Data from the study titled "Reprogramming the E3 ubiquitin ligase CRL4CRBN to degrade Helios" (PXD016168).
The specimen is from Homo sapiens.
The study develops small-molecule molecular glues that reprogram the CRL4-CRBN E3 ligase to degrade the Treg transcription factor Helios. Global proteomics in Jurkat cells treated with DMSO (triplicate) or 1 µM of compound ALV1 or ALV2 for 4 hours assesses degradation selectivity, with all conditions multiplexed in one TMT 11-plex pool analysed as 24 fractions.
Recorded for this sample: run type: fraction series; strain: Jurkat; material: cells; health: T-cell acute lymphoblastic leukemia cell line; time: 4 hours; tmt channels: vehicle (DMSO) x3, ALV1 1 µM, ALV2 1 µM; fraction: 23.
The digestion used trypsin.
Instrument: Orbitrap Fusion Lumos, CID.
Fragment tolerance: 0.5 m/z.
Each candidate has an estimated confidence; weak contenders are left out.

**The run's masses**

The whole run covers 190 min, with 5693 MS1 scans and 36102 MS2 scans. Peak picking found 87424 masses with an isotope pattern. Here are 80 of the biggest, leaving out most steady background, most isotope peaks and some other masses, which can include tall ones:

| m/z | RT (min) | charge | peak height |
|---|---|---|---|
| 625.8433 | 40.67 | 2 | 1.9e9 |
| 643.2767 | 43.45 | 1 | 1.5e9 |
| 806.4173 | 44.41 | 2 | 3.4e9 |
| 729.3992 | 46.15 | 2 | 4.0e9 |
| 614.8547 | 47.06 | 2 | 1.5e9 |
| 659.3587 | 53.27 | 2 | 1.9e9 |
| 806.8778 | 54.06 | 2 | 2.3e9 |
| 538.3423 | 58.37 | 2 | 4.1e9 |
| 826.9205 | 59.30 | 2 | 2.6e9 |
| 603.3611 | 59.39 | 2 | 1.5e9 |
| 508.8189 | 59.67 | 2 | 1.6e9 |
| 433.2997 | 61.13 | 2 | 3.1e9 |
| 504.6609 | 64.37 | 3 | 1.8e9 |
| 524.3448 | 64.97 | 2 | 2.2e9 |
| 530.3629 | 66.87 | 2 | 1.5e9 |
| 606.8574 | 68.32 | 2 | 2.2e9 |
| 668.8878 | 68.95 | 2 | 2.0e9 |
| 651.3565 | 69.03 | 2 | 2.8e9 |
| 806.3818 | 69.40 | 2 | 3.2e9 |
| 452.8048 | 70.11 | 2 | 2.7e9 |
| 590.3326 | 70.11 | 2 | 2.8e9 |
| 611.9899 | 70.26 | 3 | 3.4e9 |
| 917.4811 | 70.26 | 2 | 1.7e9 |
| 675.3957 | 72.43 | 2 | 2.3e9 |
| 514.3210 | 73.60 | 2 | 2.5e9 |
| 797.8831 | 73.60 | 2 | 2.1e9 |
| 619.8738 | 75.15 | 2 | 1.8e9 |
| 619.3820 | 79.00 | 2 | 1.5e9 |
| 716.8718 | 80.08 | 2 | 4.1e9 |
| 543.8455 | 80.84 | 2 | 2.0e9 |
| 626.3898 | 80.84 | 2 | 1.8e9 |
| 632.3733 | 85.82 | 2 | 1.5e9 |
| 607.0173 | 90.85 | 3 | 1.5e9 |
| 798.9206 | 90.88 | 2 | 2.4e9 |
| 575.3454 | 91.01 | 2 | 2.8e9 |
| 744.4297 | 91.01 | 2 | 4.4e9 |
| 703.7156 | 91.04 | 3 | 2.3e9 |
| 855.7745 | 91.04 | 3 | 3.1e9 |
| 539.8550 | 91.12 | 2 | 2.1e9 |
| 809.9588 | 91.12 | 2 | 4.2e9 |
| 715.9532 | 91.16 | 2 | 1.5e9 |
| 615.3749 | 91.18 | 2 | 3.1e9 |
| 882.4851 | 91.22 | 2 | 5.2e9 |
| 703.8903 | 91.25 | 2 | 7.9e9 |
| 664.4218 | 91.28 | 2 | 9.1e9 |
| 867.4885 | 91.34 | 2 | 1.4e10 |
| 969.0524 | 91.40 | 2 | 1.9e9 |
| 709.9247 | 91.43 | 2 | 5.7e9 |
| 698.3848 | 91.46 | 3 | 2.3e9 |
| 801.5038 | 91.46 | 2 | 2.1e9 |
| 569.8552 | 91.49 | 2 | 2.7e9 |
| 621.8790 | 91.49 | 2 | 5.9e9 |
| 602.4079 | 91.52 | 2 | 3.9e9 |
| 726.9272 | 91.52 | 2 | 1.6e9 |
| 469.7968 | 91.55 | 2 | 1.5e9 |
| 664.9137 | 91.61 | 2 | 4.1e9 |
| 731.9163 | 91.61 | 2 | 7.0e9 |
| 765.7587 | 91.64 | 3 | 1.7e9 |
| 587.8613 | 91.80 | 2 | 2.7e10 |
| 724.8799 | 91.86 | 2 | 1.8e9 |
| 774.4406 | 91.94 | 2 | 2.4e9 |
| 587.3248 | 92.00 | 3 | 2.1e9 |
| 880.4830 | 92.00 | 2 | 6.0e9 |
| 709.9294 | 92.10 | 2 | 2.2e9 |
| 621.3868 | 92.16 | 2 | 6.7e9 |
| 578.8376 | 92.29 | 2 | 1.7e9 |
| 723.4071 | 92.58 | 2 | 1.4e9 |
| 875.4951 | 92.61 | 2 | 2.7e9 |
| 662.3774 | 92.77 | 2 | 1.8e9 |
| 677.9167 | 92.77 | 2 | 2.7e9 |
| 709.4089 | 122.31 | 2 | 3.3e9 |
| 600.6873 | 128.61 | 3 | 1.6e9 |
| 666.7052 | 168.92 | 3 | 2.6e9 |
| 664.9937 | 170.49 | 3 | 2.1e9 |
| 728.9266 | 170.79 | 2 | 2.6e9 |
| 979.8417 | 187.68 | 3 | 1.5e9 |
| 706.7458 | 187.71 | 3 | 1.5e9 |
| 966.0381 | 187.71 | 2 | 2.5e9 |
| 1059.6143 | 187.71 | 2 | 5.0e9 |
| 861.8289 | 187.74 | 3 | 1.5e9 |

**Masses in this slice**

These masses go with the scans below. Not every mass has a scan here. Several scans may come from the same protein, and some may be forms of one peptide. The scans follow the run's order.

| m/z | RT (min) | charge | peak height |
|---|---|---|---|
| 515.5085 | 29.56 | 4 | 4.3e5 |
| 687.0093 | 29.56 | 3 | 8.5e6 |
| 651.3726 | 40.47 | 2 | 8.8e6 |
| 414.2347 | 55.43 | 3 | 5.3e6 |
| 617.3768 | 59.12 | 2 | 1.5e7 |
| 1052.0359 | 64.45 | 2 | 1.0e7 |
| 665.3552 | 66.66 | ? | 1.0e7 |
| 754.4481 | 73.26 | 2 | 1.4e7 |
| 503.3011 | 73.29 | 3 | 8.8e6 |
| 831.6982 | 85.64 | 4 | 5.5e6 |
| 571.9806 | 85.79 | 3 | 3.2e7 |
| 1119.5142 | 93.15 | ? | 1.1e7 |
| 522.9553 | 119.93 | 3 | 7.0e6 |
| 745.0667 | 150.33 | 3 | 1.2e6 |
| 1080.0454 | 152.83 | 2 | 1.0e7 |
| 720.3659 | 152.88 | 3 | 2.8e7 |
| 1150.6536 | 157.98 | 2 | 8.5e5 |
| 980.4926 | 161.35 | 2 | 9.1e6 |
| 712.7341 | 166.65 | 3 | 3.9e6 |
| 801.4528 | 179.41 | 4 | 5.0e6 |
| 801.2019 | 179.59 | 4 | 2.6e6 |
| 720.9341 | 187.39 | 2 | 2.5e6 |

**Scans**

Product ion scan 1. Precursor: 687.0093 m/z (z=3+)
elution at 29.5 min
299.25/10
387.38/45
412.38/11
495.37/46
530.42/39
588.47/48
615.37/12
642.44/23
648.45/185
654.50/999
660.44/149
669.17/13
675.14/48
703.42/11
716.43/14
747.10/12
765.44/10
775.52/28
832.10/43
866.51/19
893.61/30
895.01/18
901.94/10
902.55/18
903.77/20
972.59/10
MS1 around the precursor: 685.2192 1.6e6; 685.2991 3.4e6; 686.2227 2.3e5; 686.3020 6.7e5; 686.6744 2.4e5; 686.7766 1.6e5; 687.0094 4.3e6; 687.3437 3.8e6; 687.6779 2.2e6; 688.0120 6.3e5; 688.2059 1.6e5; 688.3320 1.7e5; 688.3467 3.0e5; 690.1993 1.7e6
Interpreted peaks: 387.38 y5^2, 495.37 y7^2 +SE, 588.47 y9^2 +GE, 775.52 y13^2, 832.10 y14^2 +L, 412.38 b2-98, 972.59 b8-98, 654.50 precursor-98^3
Rank 1: [TMT6plex]-S[Phospho]LGSTEGESESRPGK[TMT6plex] [good]
From: Isoform 3 of Regulator of G-protein signaling 14 (RGS14, O43566-5) (or a close relative)

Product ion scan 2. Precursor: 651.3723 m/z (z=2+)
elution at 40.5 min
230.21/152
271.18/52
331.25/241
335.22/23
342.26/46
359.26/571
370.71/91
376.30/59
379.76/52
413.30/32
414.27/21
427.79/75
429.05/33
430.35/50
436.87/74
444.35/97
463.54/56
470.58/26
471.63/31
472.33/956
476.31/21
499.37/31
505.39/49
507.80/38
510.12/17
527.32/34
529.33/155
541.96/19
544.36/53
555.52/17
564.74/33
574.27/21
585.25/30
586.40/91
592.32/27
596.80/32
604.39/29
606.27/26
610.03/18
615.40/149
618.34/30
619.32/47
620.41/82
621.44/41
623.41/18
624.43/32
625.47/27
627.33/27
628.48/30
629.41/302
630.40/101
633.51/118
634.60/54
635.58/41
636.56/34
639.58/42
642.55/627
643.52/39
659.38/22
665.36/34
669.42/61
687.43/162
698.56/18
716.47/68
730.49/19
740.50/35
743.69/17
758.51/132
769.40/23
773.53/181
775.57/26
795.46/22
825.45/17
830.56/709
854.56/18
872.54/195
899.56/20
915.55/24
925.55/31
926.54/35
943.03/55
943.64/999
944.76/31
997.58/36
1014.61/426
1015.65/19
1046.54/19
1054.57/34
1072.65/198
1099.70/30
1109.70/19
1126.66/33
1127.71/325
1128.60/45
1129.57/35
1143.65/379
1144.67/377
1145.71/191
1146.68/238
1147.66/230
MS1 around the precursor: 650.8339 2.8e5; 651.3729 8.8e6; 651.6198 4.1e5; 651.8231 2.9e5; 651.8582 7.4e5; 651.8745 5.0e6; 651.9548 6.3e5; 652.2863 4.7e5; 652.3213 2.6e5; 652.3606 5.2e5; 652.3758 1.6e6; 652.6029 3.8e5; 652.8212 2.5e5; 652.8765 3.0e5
Interpreted peaks: 430.35 y4, 544.36 y5 +N, 615.40 y6 +A, 716.47 y7 +T, 773.53 y8 +G, 830.56 y9 +G, 943.64 y10 +L, 472.33 b2 +[TMT6plex]-EL, 529.33 b3 +G, 586.40 b4 +G, 687.43 b5 +T, 758.51 b6 +A, 872.54 b7 +N, 1014.61 b9 +AA, 1127.71 b10 +L, 342.26 y3-17, 413.30 y4-17, 527.32 y5-17, 669.42 b5-18, 740.50 b6-18, 854.56 b7-18, 997.58 b9-17, 1109.70 b10-18, 331.25 a1, 444.35 a2, 915.55 a8, 1099.70 a10, 359.26 y3 or b1, 642.55 precursor-18^2, 944.76 y10 13C, 1015.65 b9 13C, 1128.60 b10 13C
Rank 1: [TMT6plex]-ELGGTANAALR [firm]
From: Isoform 3 of Regulator of G-protein signaling 14 (RGS14, O43566-5) (or a close relative)

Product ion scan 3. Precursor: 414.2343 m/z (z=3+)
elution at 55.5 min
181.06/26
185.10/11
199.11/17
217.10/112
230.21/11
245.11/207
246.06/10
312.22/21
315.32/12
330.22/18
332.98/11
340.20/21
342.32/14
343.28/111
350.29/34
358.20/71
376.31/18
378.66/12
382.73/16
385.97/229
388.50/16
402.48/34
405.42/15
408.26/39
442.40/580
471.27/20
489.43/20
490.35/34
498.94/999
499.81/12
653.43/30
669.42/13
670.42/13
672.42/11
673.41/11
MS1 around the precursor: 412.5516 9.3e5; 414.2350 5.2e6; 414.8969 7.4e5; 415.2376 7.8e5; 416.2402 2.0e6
Interpreted peaks: 350.29 y3^2 +WHK[TMT6plex], 385.97 y4^2 +A, 442.40 y5^2 +I, 498.94 y6^2 +I, 245.11 b2 +DE, 358.20 b3 +I, 340.20 b3-18, 217.10 a2
Rank 1: DEIIAWHK[TMT6plex] [firm]
From: Transformation/transcription domain-associated protein (TRRAP, Q9Y4A5)

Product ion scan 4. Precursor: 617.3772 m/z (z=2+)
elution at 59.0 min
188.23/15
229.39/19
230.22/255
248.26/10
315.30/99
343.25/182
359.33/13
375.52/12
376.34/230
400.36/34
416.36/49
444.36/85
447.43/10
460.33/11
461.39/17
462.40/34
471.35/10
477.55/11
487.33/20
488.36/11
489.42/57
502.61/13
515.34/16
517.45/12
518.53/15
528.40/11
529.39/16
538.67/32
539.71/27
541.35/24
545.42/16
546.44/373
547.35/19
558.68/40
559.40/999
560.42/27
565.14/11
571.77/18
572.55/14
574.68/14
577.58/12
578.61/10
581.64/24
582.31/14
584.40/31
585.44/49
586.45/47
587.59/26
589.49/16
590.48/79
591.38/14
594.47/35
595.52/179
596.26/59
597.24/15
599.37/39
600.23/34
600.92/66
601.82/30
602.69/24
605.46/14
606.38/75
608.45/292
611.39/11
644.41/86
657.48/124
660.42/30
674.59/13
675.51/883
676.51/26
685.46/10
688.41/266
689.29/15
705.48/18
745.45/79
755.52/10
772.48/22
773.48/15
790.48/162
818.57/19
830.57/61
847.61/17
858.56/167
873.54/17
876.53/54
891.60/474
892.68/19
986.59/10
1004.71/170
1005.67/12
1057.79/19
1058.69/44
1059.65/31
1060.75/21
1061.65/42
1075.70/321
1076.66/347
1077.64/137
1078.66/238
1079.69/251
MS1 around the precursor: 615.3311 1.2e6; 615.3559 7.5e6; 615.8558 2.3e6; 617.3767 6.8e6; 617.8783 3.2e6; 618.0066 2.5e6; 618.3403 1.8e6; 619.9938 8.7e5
Interpreted peaks: 376.34 y1 +K[TMT6plex], 489.42 y2 +L, 546.44 y3 +G, 675.51 y4 +E, 790.48 y5 +D, 891.60 y6 +T, 343.25 b1 +[TMT6plex]-L, 444.36 b2 +T, 559.40 b3 +D, 688.41 b4 +E, 745.45 b5 +G, 858.56 b6 +L, 657.48 y4-18, 772.48 y5-18, 541.35 b3-18, 315.30 a1, 416.36 a2, 660.42 a4, 830.57 a6, 608.45 precursor-18^2, 547.35 y3 13C, 560.42 b3 13C, 676.51 y4 13C, 689.29 b4 13C, 892.68 y6 13C
Rank 1: [TMT6plex]-LTDEGLK[TMT6plex] [firm]
From: F-box/LRR-repeat protein 17 (FBXL17, Q9UF56)

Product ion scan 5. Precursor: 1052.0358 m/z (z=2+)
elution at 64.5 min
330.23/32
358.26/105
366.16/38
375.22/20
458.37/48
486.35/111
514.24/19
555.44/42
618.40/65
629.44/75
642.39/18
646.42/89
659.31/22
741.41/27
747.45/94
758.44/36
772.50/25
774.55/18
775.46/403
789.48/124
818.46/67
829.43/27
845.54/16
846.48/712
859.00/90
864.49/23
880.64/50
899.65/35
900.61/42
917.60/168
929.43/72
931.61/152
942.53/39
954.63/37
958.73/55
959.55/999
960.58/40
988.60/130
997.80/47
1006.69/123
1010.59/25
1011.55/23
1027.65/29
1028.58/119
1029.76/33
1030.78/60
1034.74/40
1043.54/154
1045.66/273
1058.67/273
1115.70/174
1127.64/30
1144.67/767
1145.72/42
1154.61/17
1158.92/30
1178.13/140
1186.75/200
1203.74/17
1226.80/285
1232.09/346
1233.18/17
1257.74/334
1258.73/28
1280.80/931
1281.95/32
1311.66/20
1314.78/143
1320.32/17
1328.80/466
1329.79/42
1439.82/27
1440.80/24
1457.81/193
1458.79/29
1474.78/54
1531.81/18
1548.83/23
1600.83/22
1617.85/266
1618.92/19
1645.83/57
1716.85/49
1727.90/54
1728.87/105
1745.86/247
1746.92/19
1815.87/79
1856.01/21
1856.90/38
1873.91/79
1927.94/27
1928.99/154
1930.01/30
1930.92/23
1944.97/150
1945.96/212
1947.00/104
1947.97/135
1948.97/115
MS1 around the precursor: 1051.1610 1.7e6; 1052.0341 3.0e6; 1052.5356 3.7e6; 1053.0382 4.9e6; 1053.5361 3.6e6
Interpreted peaks: 789.48 y7, 917.60 y8 +Q, 988.60 y9 +A, 1045.66 y10 +G, 1144.67 y11 +V, 1257.74 y12 +I, 1328.80 y13 +A, 1457.81 y14 +E, 1617.85 y15 +C[Carbamidomethyl], 1745.86 y16 +Q, 358.26 b1 +[TMT6plex]-Q, 486.35 b2 +Q, 646.42 b3 +C[Carbamidomethyl], 775.46 b4 +E, 846.48 b5 +A, 959.55 b6 +I, 1058.67 b7 +V, 1115.70 b8 +G, 1186.75 b9 +A, 1314.78 b10 +Q, 1474.78 b11 +C[Carbamidomethyl], 1531.81 b12 +G, 1645.83 b13 +N, 1716.85 b14 +A, 1815.87 b15 +V, 1928.99 b16 +L, 555.44 y5-17, 772.50 y7-17, 900.61 y8-17, 1027.65 y10-18, 1028.58 y10-17, 1127.64 y11-17, 1439.82 y14-18, 1600.83 y15-17, 1727.90 y16-18, 1728.87 y16-17, 758.44 b4-17, 829.43 b5-17, 942.53 b6-17, 330.23 a1, 618.40 a3, 747.45 a4, 818.46 a5, 931.61 a6, 1030.78 a7, 960.58 b6 13C, 1029.76 y10-17 13C, 1145.72 y11 13C, 1258.73 y12 13C, 1329.79 y13 13C, 1458.79 y14 13C, 1618.92 y15 13C, 1746.92 y16 13C, 1930.01 b16 13C
Rank 1: [TMT6plex]-QQC[Carbamidomethyl]EAIVGAQC[Carbamidomethyl]GNAVLR [firm]
From: tRNA (cytosine(72)-C(5))-methyltransferase NSUN6 (NSUN6, Q8TEA1)

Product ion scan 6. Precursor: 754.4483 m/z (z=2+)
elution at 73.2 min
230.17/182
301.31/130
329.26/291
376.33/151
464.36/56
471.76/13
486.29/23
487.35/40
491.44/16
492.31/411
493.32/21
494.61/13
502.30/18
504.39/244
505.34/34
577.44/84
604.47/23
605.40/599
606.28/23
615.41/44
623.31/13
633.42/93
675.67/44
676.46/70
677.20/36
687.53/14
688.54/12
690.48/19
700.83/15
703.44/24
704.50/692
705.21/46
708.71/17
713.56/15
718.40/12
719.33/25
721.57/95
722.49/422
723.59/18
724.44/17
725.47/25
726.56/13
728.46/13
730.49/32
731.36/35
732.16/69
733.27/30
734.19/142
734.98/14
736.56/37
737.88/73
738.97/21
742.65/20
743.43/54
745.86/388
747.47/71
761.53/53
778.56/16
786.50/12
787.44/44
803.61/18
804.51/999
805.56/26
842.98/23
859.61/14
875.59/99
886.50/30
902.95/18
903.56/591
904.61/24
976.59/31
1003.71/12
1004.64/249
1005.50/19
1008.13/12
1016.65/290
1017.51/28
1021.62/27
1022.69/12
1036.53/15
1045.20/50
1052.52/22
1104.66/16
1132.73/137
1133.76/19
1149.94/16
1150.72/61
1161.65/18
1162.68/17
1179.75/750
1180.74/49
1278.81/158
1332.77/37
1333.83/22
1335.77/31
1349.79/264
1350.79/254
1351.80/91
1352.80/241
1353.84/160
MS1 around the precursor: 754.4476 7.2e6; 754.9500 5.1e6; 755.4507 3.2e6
Interpreted peaks: 376.33 y1 +K[TMT6plex], 504.39 y2 +Q, 633.42 y3 +E, 747.47 y4 +N, 804.51 y5 +G, 903.56 y6 +V, 1016.65 y7 +L, 1179.75 y8 +Y, 329.26 b1 +[TMT6plex]-V, 492.31 b2 +Y, 605.40 b3 +L, 704.50 b4 +V, 761.53 b5 +G, 875.59 b6 +N, 1004.64 b7 +E, 1132.73 b8 +Q, 486.29 y2-18, 487.35 y2-17, 615.41 y3-18, 730.49 y4-17, 787.44 y5-17, 886.50 y6-17, 743.43 b5-18, 301.31 a1, 464.36 a2, 577.44 a3, 676.46 a4, 976.59 a7, 745.86 precursor-18^2, 493.32 b2 13C, 505.34 y2 13C, 606.28 b3 13C, 805.56 y5 13C, 904.61 y6 13C, 1005.50 b7 13C, 1017.51 y7 13C, 1133.76 b8 13C, 1180.74 y8 13C
Rank 1: [TMT6plex]-VYLVGNEQK[TMT6plex] [firm]
From: Isoform 3 of Regulator of G-protein signaling 14 (RGS14, O43566-5) (or a close relative)

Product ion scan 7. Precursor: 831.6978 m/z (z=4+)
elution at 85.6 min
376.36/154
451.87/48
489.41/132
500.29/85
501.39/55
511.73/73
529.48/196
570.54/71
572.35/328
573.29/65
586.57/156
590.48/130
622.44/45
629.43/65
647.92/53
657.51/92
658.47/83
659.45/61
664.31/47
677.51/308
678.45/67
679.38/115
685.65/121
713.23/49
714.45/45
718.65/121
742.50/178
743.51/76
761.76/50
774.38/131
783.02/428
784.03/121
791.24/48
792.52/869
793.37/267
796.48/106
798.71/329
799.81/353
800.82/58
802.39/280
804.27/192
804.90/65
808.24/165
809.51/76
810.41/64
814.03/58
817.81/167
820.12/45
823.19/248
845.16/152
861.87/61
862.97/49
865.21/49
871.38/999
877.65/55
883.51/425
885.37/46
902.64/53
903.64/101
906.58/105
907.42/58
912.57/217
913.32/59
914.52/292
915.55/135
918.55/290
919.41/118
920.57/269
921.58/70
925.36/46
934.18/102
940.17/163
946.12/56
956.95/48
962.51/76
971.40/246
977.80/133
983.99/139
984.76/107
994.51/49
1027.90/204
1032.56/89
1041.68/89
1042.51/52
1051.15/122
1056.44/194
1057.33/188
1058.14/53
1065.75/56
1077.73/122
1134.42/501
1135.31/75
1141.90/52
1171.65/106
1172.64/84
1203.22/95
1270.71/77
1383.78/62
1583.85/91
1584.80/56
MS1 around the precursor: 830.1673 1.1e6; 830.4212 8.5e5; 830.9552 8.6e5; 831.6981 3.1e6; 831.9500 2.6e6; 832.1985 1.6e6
Interpreted peaks: 376.36 y1 +K[TMT6plex], 489.41 y2 +L, 590.48 y3 +T, 677.51 y4 +S, 792.52 y5 +D, 920.57 y6 +Q, 529.48 y7^2 +H, 622.44 y9^2 +GE, 1583.85 y12 +PEN, 971.40 y13^2 +K[TMT6plex], 1027.90 y14^2 +I, 685.65 y14^3, 718.65 y15^3 +V, 1141.90 y16^2 +E, 804.27 y17^3 +Q, 572.35 b3 +[TMT6plex]-NID, 629.43 b4 +G, 742.50 b5 +I, 914.52 b7 +GD, 1171.65 b9 +QE, 1270.71 b10 +V, 1383.78 b11 +I, 871.38 b12^2 +K[TMT6plex], 1134.42 b17^2, 802.39 b18^3 +H, 845.16 b19^3 +Q, 883.51 b20^3 +D, 902.64 y6-18, 903.64 y6-17, 1032.56 b15-17^2 or b15-18^2, 573.29 b3 13C, 678.45 y4 13C, 743.51 b5 13C, 793.37 y5 13C, 915.55 b7 13C, 921.58 y6 13C, 1172.64 b9 13C, 1584.80 y12 13C
Rank 1: [TMT6plex]-NIDGIGDQEVIK[TMT6plex]PENGEHQDSTLK[TMT6plex] [firm]
From: Putative E3 ubiquitin-protein ligase UBR7 (UBR7, Q8N806)

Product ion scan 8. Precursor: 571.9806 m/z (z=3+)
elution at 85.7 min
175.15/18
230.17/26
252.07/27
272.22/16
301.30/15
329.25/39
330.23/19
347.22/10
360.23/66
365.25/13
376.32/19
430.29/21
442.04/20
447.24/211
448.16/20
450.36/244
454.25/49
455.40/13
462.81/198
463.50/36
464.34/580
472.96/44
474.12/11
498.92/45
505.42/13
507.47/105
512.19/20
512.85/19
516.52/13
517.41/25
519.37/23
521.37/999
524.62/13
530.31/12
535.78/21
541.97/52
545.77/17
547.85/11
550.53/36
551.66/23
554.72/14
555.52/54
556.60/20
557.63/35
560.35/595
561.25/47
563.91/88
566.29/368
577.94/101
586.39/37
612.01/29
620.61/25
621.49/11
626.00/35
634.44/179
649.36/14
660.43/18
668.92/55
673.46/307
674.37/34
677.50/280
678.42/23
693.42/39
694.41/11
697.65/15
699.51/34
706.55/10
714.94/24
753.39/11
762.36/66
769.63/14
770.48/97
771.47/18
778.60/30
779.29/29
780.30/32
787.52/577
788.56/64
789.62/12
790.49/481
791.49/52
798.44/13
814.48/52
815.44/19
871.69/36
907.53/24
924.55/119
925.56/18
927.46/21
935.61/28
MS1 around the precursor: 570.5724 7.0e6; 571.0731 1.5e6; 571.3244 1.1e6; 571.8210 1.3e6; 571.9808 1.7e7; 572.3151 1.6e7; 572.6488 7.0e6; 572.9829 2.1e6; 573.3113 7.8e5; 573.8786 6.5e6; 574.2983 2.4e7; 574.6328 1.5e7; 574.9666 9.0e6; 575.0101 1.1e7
Interpreted peaks: 360.23 y3 +GQR, 447.24 y4 +S, 560.35 y5 +L, 673.46 y6 +I, 787.52 y7 +N, 924.55 y8 +H, 519.37 y9^2 +I, 693.42 y12^2 +TSC[Carbamidomethyl], 329.25 b1 +[TMT6plex]-V, 517.41 b3 +TS, 677.50 b4 +C[Carbamidomethyl], 790.49 b5 +I, 927.46 b6 +H, 464.34 b6^2, 521.37 b7^2 +N, 577.94 b8^2 +I, 634.44 b9^2 +L, 907.53 y8-17, 462.81 y8^2 or y12^3, 770.48 b12^2 or y7-17, 566.29 precursor-18^3, 448.16 y4 13C, 561.25 y5 13C, 674.37 y6 13C, 678.42 b4 13C, 788.56 y7 13C, 791.49 b5 13C, 925.56 y8 13C
Rank 1: [TMT6plex]-VTSC[Carbamidomethyl]IHNILSGQR [firm]
From: Oxysterol-binding protein-related protein 3 (OSBPL3, Q9H4L5)

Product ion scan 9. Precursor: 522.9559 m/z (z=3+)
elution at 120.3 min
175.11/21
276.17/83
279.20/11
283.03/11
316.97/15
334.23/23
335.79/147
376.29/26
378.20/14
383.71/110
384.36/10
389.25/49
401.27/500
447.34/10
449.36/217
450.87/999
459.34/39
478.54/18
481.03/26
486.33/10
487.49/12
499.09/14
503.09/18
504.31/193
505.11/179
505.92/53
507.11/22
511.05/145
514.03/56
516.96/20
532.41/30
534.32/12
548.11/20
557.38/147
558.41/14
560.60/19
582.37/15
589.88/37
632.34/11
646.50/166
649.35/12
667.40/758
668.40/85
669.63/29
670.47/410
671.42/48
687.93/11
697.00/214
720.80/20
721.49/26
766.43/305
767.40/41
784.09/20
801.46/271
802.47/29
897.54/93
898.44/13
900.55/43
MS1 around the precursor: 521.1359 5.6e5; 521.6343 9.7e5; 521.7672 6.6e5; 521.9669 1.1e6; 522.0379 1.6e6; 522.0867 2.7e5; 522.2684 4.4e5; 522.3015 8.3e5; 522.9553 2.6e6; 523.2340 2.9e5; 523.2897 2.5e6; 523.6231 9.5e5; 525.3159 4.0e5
Interpreted peaks: 175.11 y1 +R, 276.17 y2 +T, 389.25 y3 +I, 504.31 y4 +D, 667.40 y5 +Y, 334.23 y5^2, 766.43 y6 +V, 383.71 y6^2, 897.54 y7 +M, 449.36 y7^2, 557.38 b5, 670.47 b6 +L, 335.79 b6^2, 801.46 b7 +M, 900.55 b8 +V, 450.87 b8^2, 589.88 b10^2 +YD, 646.50 b11^2 +I, 697.00 b12^2 +T, 401.27 a3 or b7^2, 558.41 b5 13C, 668.40 y5 13C, 671.42 b6 13C, 767.40 y6 13C, 802.47 b7 13C, 898.44 y7 13C
Rank 1: [TMT6plex]-GAAGALMVYDITR [firm]
From: Ras-related protein Rab-14 (RAB14, P61106)

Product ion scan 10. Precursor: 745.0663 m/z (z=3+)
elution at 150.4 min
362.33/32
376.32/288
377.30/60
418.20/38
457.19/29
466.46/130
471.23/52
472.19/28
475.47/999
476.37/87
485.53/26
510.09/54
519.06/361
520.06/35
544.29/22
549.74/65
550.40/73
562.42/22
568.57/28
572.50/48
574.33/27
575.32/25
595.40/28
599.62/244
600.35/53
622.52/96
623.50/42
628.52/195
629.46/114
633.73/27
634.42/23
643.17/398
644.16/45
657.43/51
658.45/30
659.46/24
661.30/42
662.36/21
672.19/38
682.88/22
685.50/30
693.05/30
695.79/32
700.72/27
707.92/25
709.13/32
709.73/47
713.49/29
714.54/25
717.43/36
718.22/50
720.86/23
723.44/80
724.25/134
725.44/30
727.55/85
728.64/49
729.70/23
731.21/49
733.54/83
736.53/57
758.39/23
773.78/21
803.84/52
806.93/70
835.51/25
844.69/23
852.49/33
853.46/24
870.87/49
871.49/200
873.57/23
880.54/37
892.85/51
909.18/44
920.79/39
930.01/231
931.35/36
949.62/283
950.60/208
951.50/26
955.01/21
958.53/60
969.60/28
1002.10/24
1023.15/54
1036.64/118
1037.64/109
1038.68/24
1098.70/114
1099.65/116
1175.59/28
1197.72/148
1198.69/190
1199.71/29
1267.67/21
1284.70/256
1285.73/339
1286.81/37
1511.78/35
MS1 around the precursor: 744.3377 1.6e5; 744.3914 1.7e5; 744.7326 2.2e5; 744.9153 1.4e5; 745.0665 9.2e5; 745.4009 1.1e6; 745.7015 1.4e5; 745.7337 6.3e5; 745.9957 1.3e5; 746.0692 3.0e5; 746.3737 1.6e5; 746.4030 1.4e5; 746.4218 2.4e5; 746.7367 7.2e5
Interpreted peaks: 376.32 y1 +K[TMT6plex], 475.47 y2 +V, 622.52 y3 +M[Oxidation], 723.44 y4 +T, 852.49 y5 +E, 949.62 y6 +P, 1036.64 y7 +S, 519.06 y7^2, 568.57 y8^2 +V, 628.52 b3 +[TMT6plex]-LWV, 969.60 b6 +PDE, 1098.70 b7 +E, 1197.72 b8 +V, 599.62 b8^2, 1284.70 b9 +S, 643.17 b9^2, 835.51 y5-17, 377.30 y1 13C, 476.37 y2 13C, 623.50 y3 13C, 950.60 y6 13C
Rank 1: [TMT6plex]-LWVPDEEVSPETM[Oxidation]VK[TMT6plex] [firm]
From: Sister chromatid cohesion protein PDS5 homolog B (PDS5B, Q9NTI5)

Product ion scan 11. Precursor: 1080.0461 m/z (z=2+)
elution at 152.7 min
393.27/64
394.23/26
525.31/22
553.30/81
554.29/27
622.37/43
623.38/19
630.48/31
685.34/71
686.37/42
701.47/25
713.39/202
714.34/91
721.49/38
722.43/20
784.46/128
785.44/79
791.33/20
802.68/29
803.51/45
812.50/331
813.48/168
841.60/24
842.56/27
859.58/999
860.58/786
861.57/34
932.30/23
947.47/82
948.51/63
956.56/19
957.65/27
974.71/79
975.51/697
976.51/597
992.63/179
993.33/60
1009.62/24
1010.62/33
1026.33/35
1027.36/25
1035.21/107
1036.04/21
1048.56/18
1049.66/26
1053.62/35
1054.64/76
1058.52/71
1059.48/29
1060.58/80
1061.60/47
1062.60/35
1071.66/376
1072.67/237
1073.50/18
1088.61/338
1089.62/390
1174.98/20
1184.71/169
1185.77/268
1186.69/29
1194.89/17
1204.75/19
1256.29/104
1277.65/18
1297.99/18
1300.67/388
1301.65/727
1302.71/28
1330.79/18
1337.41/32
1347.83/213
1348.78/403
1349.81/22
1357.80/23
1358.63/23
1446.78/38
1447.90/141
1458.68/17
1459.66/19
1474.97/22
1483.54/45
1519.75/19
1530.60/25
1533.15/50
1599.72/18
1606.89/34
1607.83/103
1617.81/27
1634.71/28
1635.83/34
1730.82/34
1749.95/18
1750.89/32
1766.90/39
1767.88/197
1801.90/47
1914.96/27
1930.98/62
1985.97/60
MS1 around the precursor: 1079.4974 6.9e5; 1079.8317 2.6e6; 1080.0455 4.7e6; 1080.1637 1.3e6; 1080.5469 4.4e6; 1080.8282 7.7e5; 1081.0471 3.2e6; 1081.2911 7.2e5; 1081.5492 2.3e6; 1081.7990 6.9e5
Interpreted peaks: 630.48 y6, 701.47 y7 +A, 802.68 y8 +T, 859.58 y9 +G, 974.71 y10 +D, 1071.66 y11 +P, 1184.71 y12 +L, 1347.83 y13 +Y, 1446.78 y14 +V, 1606.89 y15 +C[Carbamidomethyl], 1766.90 y16 +C[Carbamidomethyl], 393.27 b1 +[TMT6plex]-Y, 553.30 b2 +C[Carbamidomethyl], 713.39 b3 +C[Carbamidomethyl], 812.50 b4 +V, 975.51 b5 +Y, 1088.61 b6 +L, 1185.77 b7 +P, 1300.67 b8 +D, 1357.80 b9 +G, 1458.68 b10 +T, 841.60 y9-18, 842.56 y9-17, 956.56 y10-18, 1053.62 y11-18, 1054.64 y11-17, 1330.79 y13-17, 1749.95 y16-17, 525.31 a2, 685.34 a3, 784.46 a4, 947.47 a5, 1060.58 a6, 554.29 b2 13C, 714.34 b3 13C, 813.48 b4 13C, 1072.67 y11 13C, 1186.69 b7 13C, 1358.63 b9 13C, 1459.66 b10 13C
Rank 1: [TMT6plex]-YC[Carbamidomethyl]C[Carbamidomethyl]VYLPDGTASLALAR [firm]
From: Isoform 3 of Regulator of G-protein signaling 14 (RGS14, O43566-5) (or a close relative)

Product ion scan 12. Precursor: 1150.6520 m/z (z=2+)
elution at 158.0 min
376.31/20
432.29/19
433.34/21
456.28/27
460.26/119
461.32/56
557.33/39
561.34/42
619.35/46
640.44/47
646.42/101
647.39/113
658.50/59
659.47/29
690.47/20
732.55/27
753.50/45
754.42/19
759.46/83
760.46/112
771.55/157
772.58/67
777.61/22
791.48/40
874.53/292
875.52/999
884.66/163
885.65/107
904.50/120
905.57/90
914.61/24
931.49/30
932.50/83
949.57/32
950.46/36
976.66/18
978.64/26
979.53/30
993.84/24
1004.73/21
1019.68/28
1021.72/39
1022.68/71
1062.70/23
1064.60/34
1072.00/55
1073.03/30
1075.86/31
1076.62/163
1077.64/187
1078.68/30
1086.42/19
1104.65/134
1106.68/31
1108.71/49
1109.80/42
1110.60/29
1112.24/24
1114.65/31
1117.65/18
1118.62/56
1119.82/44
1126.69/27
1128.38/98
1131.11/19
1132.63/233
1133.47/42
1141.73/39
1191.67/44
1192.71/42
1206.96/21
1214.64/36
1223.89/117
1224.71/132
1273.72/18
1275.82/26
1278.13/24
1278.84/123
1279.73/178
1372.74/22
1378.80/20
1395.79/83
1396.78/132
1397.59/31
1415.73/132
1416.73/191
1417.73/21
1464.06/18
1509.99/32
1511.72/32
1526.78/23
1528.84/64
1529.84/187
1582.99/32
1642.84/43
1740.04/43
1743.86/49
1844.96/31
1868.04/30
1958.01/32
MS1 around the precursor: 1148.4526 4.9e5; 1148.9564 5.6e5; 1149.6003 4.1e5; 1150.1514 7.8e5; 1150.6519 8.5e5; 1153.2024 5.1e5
Interpreted peaks: 376.31 y1 +K[TMT6plex], 433.34 y2 +G, 561.34 y3 +Q, 690.47 y4 +E, 791.48 y5 +T, 904.50 y6 +L, 1019.68 y7 +D, 1076.62 y8 +G, 1191.67 y9 +D, 1278.84 y10 +S, 1415.73 y11 +H, 1528.84 y12 +L, 456.28 b2 +[TMT6plex]-LL, 557.33 b3 +T, 658.50 b4 +T, 771.55 b5 +I, 884.66 b6 +L, 1021.72 b7 +H, 1108.71 b8 +S, 1223.89 b9 +D, 1395.79 b11 +GD, 1511.72 y12-17, 640.44 b4-18, 753.50 b5-18, 993.84 a7, 659.47 b4 13C, 754.42 b5-18 13C, 772.58 b5 13C, 885.65 b6 13C, 1109.80 b8 13C
Rank 1: [TMT6plex]-LLTTILHSDGDLTEQGK[TMT6plex] isolated at M+1 [firm]
From: Sister chromatid cohesion protein PDS5 homolog B (PDS5B, Q9NTI5)

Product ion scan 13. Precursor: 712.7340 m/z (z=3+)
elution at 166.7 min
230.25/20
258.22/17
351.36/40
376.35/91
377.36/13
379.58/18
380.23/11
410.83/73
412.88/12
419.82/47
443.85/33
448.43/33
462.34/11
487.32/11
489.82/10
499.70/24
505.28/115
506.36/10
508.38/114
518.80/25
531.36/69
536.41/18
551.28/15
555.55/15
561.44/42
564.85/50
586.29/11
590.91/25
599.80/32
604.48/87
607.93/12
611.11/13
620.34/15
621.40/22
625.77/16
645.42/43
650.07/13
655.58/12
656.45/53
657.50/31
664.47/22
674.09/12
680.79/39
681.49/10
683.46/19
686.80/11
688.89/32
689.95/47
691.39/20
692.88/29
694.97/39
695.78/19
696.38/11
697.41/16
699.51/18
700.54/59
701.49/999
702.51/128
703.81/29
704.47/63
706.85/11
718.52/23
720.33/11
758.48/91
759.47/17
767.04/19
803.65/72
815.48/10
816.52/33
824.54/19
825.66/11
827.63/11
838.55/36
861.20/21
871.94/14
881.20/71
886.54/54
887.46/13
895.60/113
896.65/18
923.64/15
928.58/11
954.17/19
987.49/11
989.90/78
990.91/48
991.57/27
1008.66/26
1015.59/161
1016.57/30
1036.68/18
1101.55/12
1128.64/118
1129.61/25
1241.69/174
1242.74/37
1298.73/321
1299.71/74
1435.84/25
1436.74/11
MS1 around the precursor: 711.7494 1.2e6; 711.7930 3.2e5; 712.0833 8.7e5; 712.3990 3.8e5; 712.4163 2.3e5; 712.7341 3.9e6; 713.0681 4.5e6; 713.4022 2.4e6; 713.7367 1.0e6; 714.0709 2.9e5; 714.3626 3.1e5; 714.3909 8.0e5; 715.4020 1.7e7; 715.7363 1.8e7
Interpreted peaks: 376.35 y1 +K[TMT6plex], 604.48 y3 +VE, 701.49 y4 +P, 351.36 y4^2, 838.55 y5 +H, 419.82 y5^2, 895.60 y6 +G, 448.43 y6^2, 1008.66 y7 +L, 561.44 y8^2 +L, 689.95 y10^2 +QE, 803.65 y12^2 +NI, 861.20 y13^2 +D, 531.36 b2 +[TMT6plex]-WD, 645.42 b3 +N, 758.48 b4 +I, 886.54 b5 +Q, 1015.59 b6 +E, 508.38 b6^2, 1128.64 b7 +L, 564.85 b7^2, 1241.69 b8 +L, 621.40 b8^2, 1298.73 b9 +G, 1435.84 b10 +H, 718.52 b10^2, 816.52 b12^2 +PV, 881.20 b13^2 +E, 505.28 y2 or y7^2, 377.36 y1 13C, 702.51 y4 13C, 759.47 b4 13C, 887.46 b5 13C, 896.65 y6 13C, 1016.57 b6 13C, 1129.61 b7 13C, 1242.74 b8 13C, 1299.71 b9 13C, 1436.74 b10 13C
Rank 1: [TMT6plex]-WDNIQELLGHPVEK[TMT6plex] [firm]
From: Phagosome assembly factor 1 (PHAF1, Q9BSU1)

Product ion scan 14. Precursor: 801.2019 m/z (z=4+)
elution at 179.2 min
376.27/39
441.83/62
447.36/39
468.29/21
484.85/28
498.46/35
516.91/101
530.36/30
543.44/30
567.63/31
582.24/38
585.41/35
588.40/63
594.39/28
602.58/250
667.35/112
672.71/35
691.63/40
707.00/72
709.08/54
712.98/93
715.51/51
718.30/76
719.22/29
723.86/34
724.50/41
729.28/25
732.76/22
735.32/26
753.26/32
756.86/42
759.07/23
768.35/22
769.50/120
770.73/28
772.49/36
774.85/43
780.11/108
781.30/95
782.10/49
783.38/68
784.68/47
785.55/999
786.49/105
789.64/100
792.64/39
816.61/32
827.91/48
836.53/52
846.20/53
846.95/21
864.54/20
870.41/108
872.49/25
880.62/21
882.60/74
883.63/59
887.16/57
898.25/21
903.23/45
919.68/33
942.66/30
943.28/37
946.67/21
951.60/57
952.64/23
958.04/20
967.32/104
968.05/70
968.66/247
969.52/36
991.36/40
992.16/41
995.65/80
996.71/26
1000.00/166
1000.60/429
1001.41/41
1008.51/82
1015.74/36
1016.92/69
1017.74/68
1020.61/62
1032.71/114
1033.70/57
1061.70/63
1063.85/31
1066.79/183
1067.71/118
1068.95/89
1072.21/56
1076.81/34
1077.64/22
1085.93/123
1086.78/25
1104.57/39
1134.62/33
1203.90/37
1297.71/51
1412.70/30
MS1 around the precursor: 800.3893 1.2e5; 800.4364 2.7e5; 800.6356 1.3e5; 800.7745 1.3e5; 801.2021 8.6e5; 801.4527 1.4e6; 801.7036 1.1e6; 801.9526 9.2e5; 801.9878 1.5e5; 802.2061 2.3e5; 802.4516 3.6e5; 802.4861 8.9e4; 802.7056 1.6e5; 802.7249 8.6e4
Interpreted peaks: 376.27 y1 +K[TMT6plex], 447.36 y2 +A, 594.39 y3 +M[Oxidation], 836.53 y5 +NQ, 1032.71 y7 +PV, 516.91 y7^2, 951.60 y14^2, 1000.00 y15^2 +P, 667.35 y15^3, 712.98 y16^3 +H, 543.44 b3 +[TMT6plex]-ISI, 769.50 b5 +PE, 882.60 b6 +L, 995.65 b7 +L, 1066.79 b8 +A, 602.58 b9^2 +H, 1085.93 b17^2, 789.64 b19^3 +PV, 870.41 y13^2 or b21^3, 996.71 b7 13C, 1033.70 y7 13C, 1067.71 b8 13C
Rank 1: [TMT6plex]-ISIPELLAHPYVQIQTHPVNQM[Oxidation]AK[TMT6plex] [firm]
From: Dual specificity protein kinase TTK (TTK, P33981)

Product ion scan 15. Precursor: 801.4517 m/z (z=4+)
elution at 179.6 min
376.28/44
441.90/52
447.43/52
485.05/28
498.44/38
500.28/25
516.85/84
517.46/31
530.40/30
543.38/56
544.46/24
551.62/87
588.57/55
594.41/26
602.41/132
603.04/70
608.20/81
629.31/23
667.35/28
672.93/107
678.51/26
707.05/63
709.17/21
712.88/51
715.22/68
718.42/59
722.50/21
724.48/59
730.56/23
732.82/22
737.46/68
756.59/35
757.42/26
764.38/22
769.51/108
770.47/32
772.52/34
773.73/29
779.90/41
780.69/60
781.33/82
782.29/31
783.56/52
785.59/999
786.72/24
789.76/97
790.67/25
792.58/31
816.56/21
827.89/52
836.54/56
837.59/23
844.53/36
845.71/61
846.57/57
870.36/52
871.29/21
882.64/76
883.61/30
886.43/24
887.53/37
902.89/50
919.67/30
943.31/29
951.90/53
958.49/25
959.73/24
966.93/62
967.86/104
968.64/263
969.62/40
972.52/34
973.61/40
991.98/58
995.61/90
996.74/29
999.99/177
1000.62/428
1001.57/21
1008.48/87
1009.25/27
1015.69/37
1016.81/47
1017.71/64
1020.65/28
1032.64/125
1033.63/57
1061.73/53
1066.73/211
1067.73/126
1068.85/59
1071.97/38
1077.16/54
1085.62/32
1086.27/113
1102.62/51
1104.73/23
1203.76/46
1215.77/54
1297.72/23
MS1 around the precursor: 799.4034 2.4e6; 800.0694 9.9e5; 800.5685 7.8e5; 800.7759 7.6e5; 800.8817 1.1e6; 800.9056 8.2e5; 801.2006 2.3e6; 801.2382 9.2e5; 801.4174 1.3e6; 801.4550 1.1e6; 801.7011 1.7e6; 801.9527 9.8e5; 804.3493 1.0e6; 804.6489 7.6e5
Interpreted peaks: 376.28 y1 +K[TMT6plex], 447.43 y2 +A, 594.41 y3 +M[Oxidation], 722.50 y4 +Q, 836.54 y5 +N, 1032.64 y7 +PV, 516.85 y7^2, 999.99 y15^2, 543.38 b3 +[TMT6plex]-ISI, 769.51 b5 +PE, 882.64 b6 +L, 995.61 b7 +L, 1066.73 b8 +A, 1203.76 b9 +H, 602.41 b9^2, 789.76 b19^3, 544.46 b3 13C, 770.47 b5 13C, 837.59 y5 13C, 883.61 b6 13C, 996.74 b7 13C, 1033.63 y7 13C, 1067.73 b8 13C
Rank 1: [TMT6plex]-ISIPELLAHPYVQIQTHPVNQM[Oxidation]AK[TMT6plex] isolated at M+1 [tentative]; [TMT6plex]-ISIPELLAHPYVQ[Deamidated]IQTHPVNQM[Oxidation]AK[TMT6plex] [speculative]; [TMT6plex]-ISIPELLAHPYVQIQ[Deamidated]THPVNQM[Oxidation]AK[TMT6plex] [speculative]
From: Dual specificity protein kinase TTK (TTK, P33981)

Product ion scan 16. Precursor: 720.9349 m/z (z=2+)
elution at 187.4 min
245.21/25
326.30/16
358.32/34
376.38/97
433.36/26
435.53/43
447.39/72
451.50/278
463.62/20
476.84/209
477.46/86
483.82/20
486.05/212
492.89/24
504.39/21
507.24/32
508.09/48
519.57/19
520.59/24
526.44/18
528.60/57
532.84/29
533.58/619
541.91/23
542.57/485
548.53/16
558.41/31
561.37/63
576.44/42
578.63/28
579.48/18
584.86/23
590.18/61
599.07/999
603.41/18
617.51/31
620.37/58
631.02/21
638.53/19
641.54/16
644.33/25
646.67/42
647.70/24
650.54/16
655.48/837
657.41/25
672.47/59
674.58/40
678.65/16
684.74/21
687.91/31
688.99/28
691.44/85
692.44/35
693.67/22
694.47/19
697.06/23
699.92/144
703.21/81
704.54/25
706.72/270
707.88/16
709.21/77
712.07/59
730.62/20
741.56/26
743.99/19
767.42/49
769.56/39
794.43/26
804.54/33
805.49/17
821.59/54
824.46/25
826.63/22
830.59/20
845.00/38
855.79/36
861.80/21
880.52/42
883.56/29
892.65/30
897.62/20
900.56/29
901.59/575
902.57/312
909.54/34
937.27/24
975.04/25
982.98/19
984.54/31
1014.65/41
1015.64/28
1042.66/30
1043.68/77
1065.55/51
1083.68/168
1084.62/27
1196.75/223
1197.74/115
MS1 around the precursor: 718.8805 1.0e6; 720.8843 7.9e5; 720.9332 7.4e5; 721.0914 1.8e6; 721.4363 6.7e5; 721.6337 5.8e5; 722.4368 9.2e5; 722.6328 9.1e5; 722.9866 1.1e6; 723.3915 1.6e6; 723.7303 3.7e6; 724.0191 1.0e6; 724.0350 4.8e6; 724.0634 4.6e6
Interpreted peaks: 245.21 y2 +IL, 358.32 y3 +I, 1083.68 b8, 1196.75 b9 +I, 1065.55 b8-18, 655.48 b4-17 or y6-17, 1084.62 b8 13C, 1197.74 b9 13C
Rank 1: [TMT6plex]-NLTNPNTVIIL [fair]
From: Ras-related protein Rab-14 (RAB14, P61106), if the peptide is right

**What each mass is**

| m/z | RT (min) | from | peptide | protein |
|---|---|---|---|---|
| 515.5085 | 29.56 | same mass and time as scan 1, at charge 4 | [TMT6plex]-S[Phospho]LGSTEGESESRPGK[TMT6plex] | RGS14 (or a close relative) |
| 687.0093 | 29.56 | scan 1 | [TMT6plex]-S[Phospho]LGSTEGESESRPGK[TMT6plex] | RGS14 (or a close relative) |
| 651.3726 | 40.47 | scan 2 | [TMT6plex]-ELGGTANAALR | RGS14 (or a close relative) |
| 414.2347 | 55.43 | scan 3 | DEIIAWHK[TMT6plex] | TRRAP |
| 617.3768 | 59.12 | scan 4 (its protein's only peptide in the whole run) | [TMT6plex]-LTDEGLK[TMT6plex] | FBXL17 (rests on one peptide) |
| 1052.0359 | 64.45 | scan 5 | [TMT6plex]-QQC[Carbamidomethyl]EAIVGAQC[Carbamidomethyl]GNAVLR | NSUN6 |
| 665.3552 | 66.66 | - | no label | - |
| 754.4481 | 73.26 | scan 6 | [TMT6plex]-VYLVGNEQK[TMT6plex] | RGS14 (or a close relative) |
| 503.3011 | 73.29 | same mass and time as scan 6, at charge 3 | [TMT6plex]-VYLVGNEQK[TMT6plex] | RGS14 (or a close relative) |
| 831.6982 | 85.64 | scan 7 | [TMT6plex]-NIDGIGDQEVIK[TMT6plex]PENGEHQDSTLK[TMT6plex] | UBR7 |
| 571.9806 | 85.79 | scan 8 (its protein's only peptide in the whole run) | [TMT6plex]-VTSC[Carbamidomethyl]IHNILSGQR | OSBPL3 (rests on one peptide) |
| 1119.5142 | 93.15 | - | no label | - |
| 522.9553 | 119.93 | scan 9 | [TMT6plex]-GAAGALMVYDITR | RAB14 |
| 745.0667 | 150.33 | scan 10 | [TMT6plex]-LWVPDEEVSPETM[Oxidation]VK[TMT6plex] | PDS5B |
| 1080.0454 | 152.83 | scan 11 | [TMT6plex]-YC[Carbamidomethyl]C[Carbamidomethyl]VYLPDGTASLALAR | RGS14 (or a close relative) |
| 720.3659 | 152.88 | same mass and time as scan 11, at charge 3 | [TMT6plex]-YC[Carbamidomethyl]C[Carbamidomethyl]VYLPDGTASLALAR | RGS14 (or a close relative) |
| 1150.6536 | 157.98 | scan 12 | [TMT6plex]-LLTTILHSDGDLTEQGK[TMT6plex] isolated at M+1 | PDS5B |
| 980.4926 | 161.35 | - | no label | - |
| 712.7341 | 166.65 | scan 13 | [TMT6plex]-WDNIQELLGHPVEK[TMT6plex] | PHAF1 |
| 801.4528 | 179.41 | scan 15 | [TMT6plex]-ISIPELLAHPYVQIQTHPVNQM[Oxidation]AK[TMT6plex] isolated at M+1 (modification uncertain) | TTK |
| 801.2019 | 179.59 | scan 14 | [TMT6plex]-ISIPELLAHPYVQIQTHPVNQM[Oxidation]AK[TMT6plex] | TTK |
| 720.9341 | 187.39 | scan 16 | [TMT6plex]-NLTNPNTVIIL (uncertain) | RAB14, if the peptide is right |

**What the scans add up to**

- Scans 1, 2, 6 and 11: 4 peptides of Isoform 3 of Regulator of G-protein signaling 14 (RGS14, O43566-5). These scans cover residues 94-104, 135-166 and 191-199 of its 414 residues. Each could also come from a close relative.
- Scans 10 and 12: 2 peptides of Sister chromatid cohesion protein PDS5 homolog B (PDS5B, Q9NTI5). These scans cover residues 811-825 and 853-869 of its 1447 residues.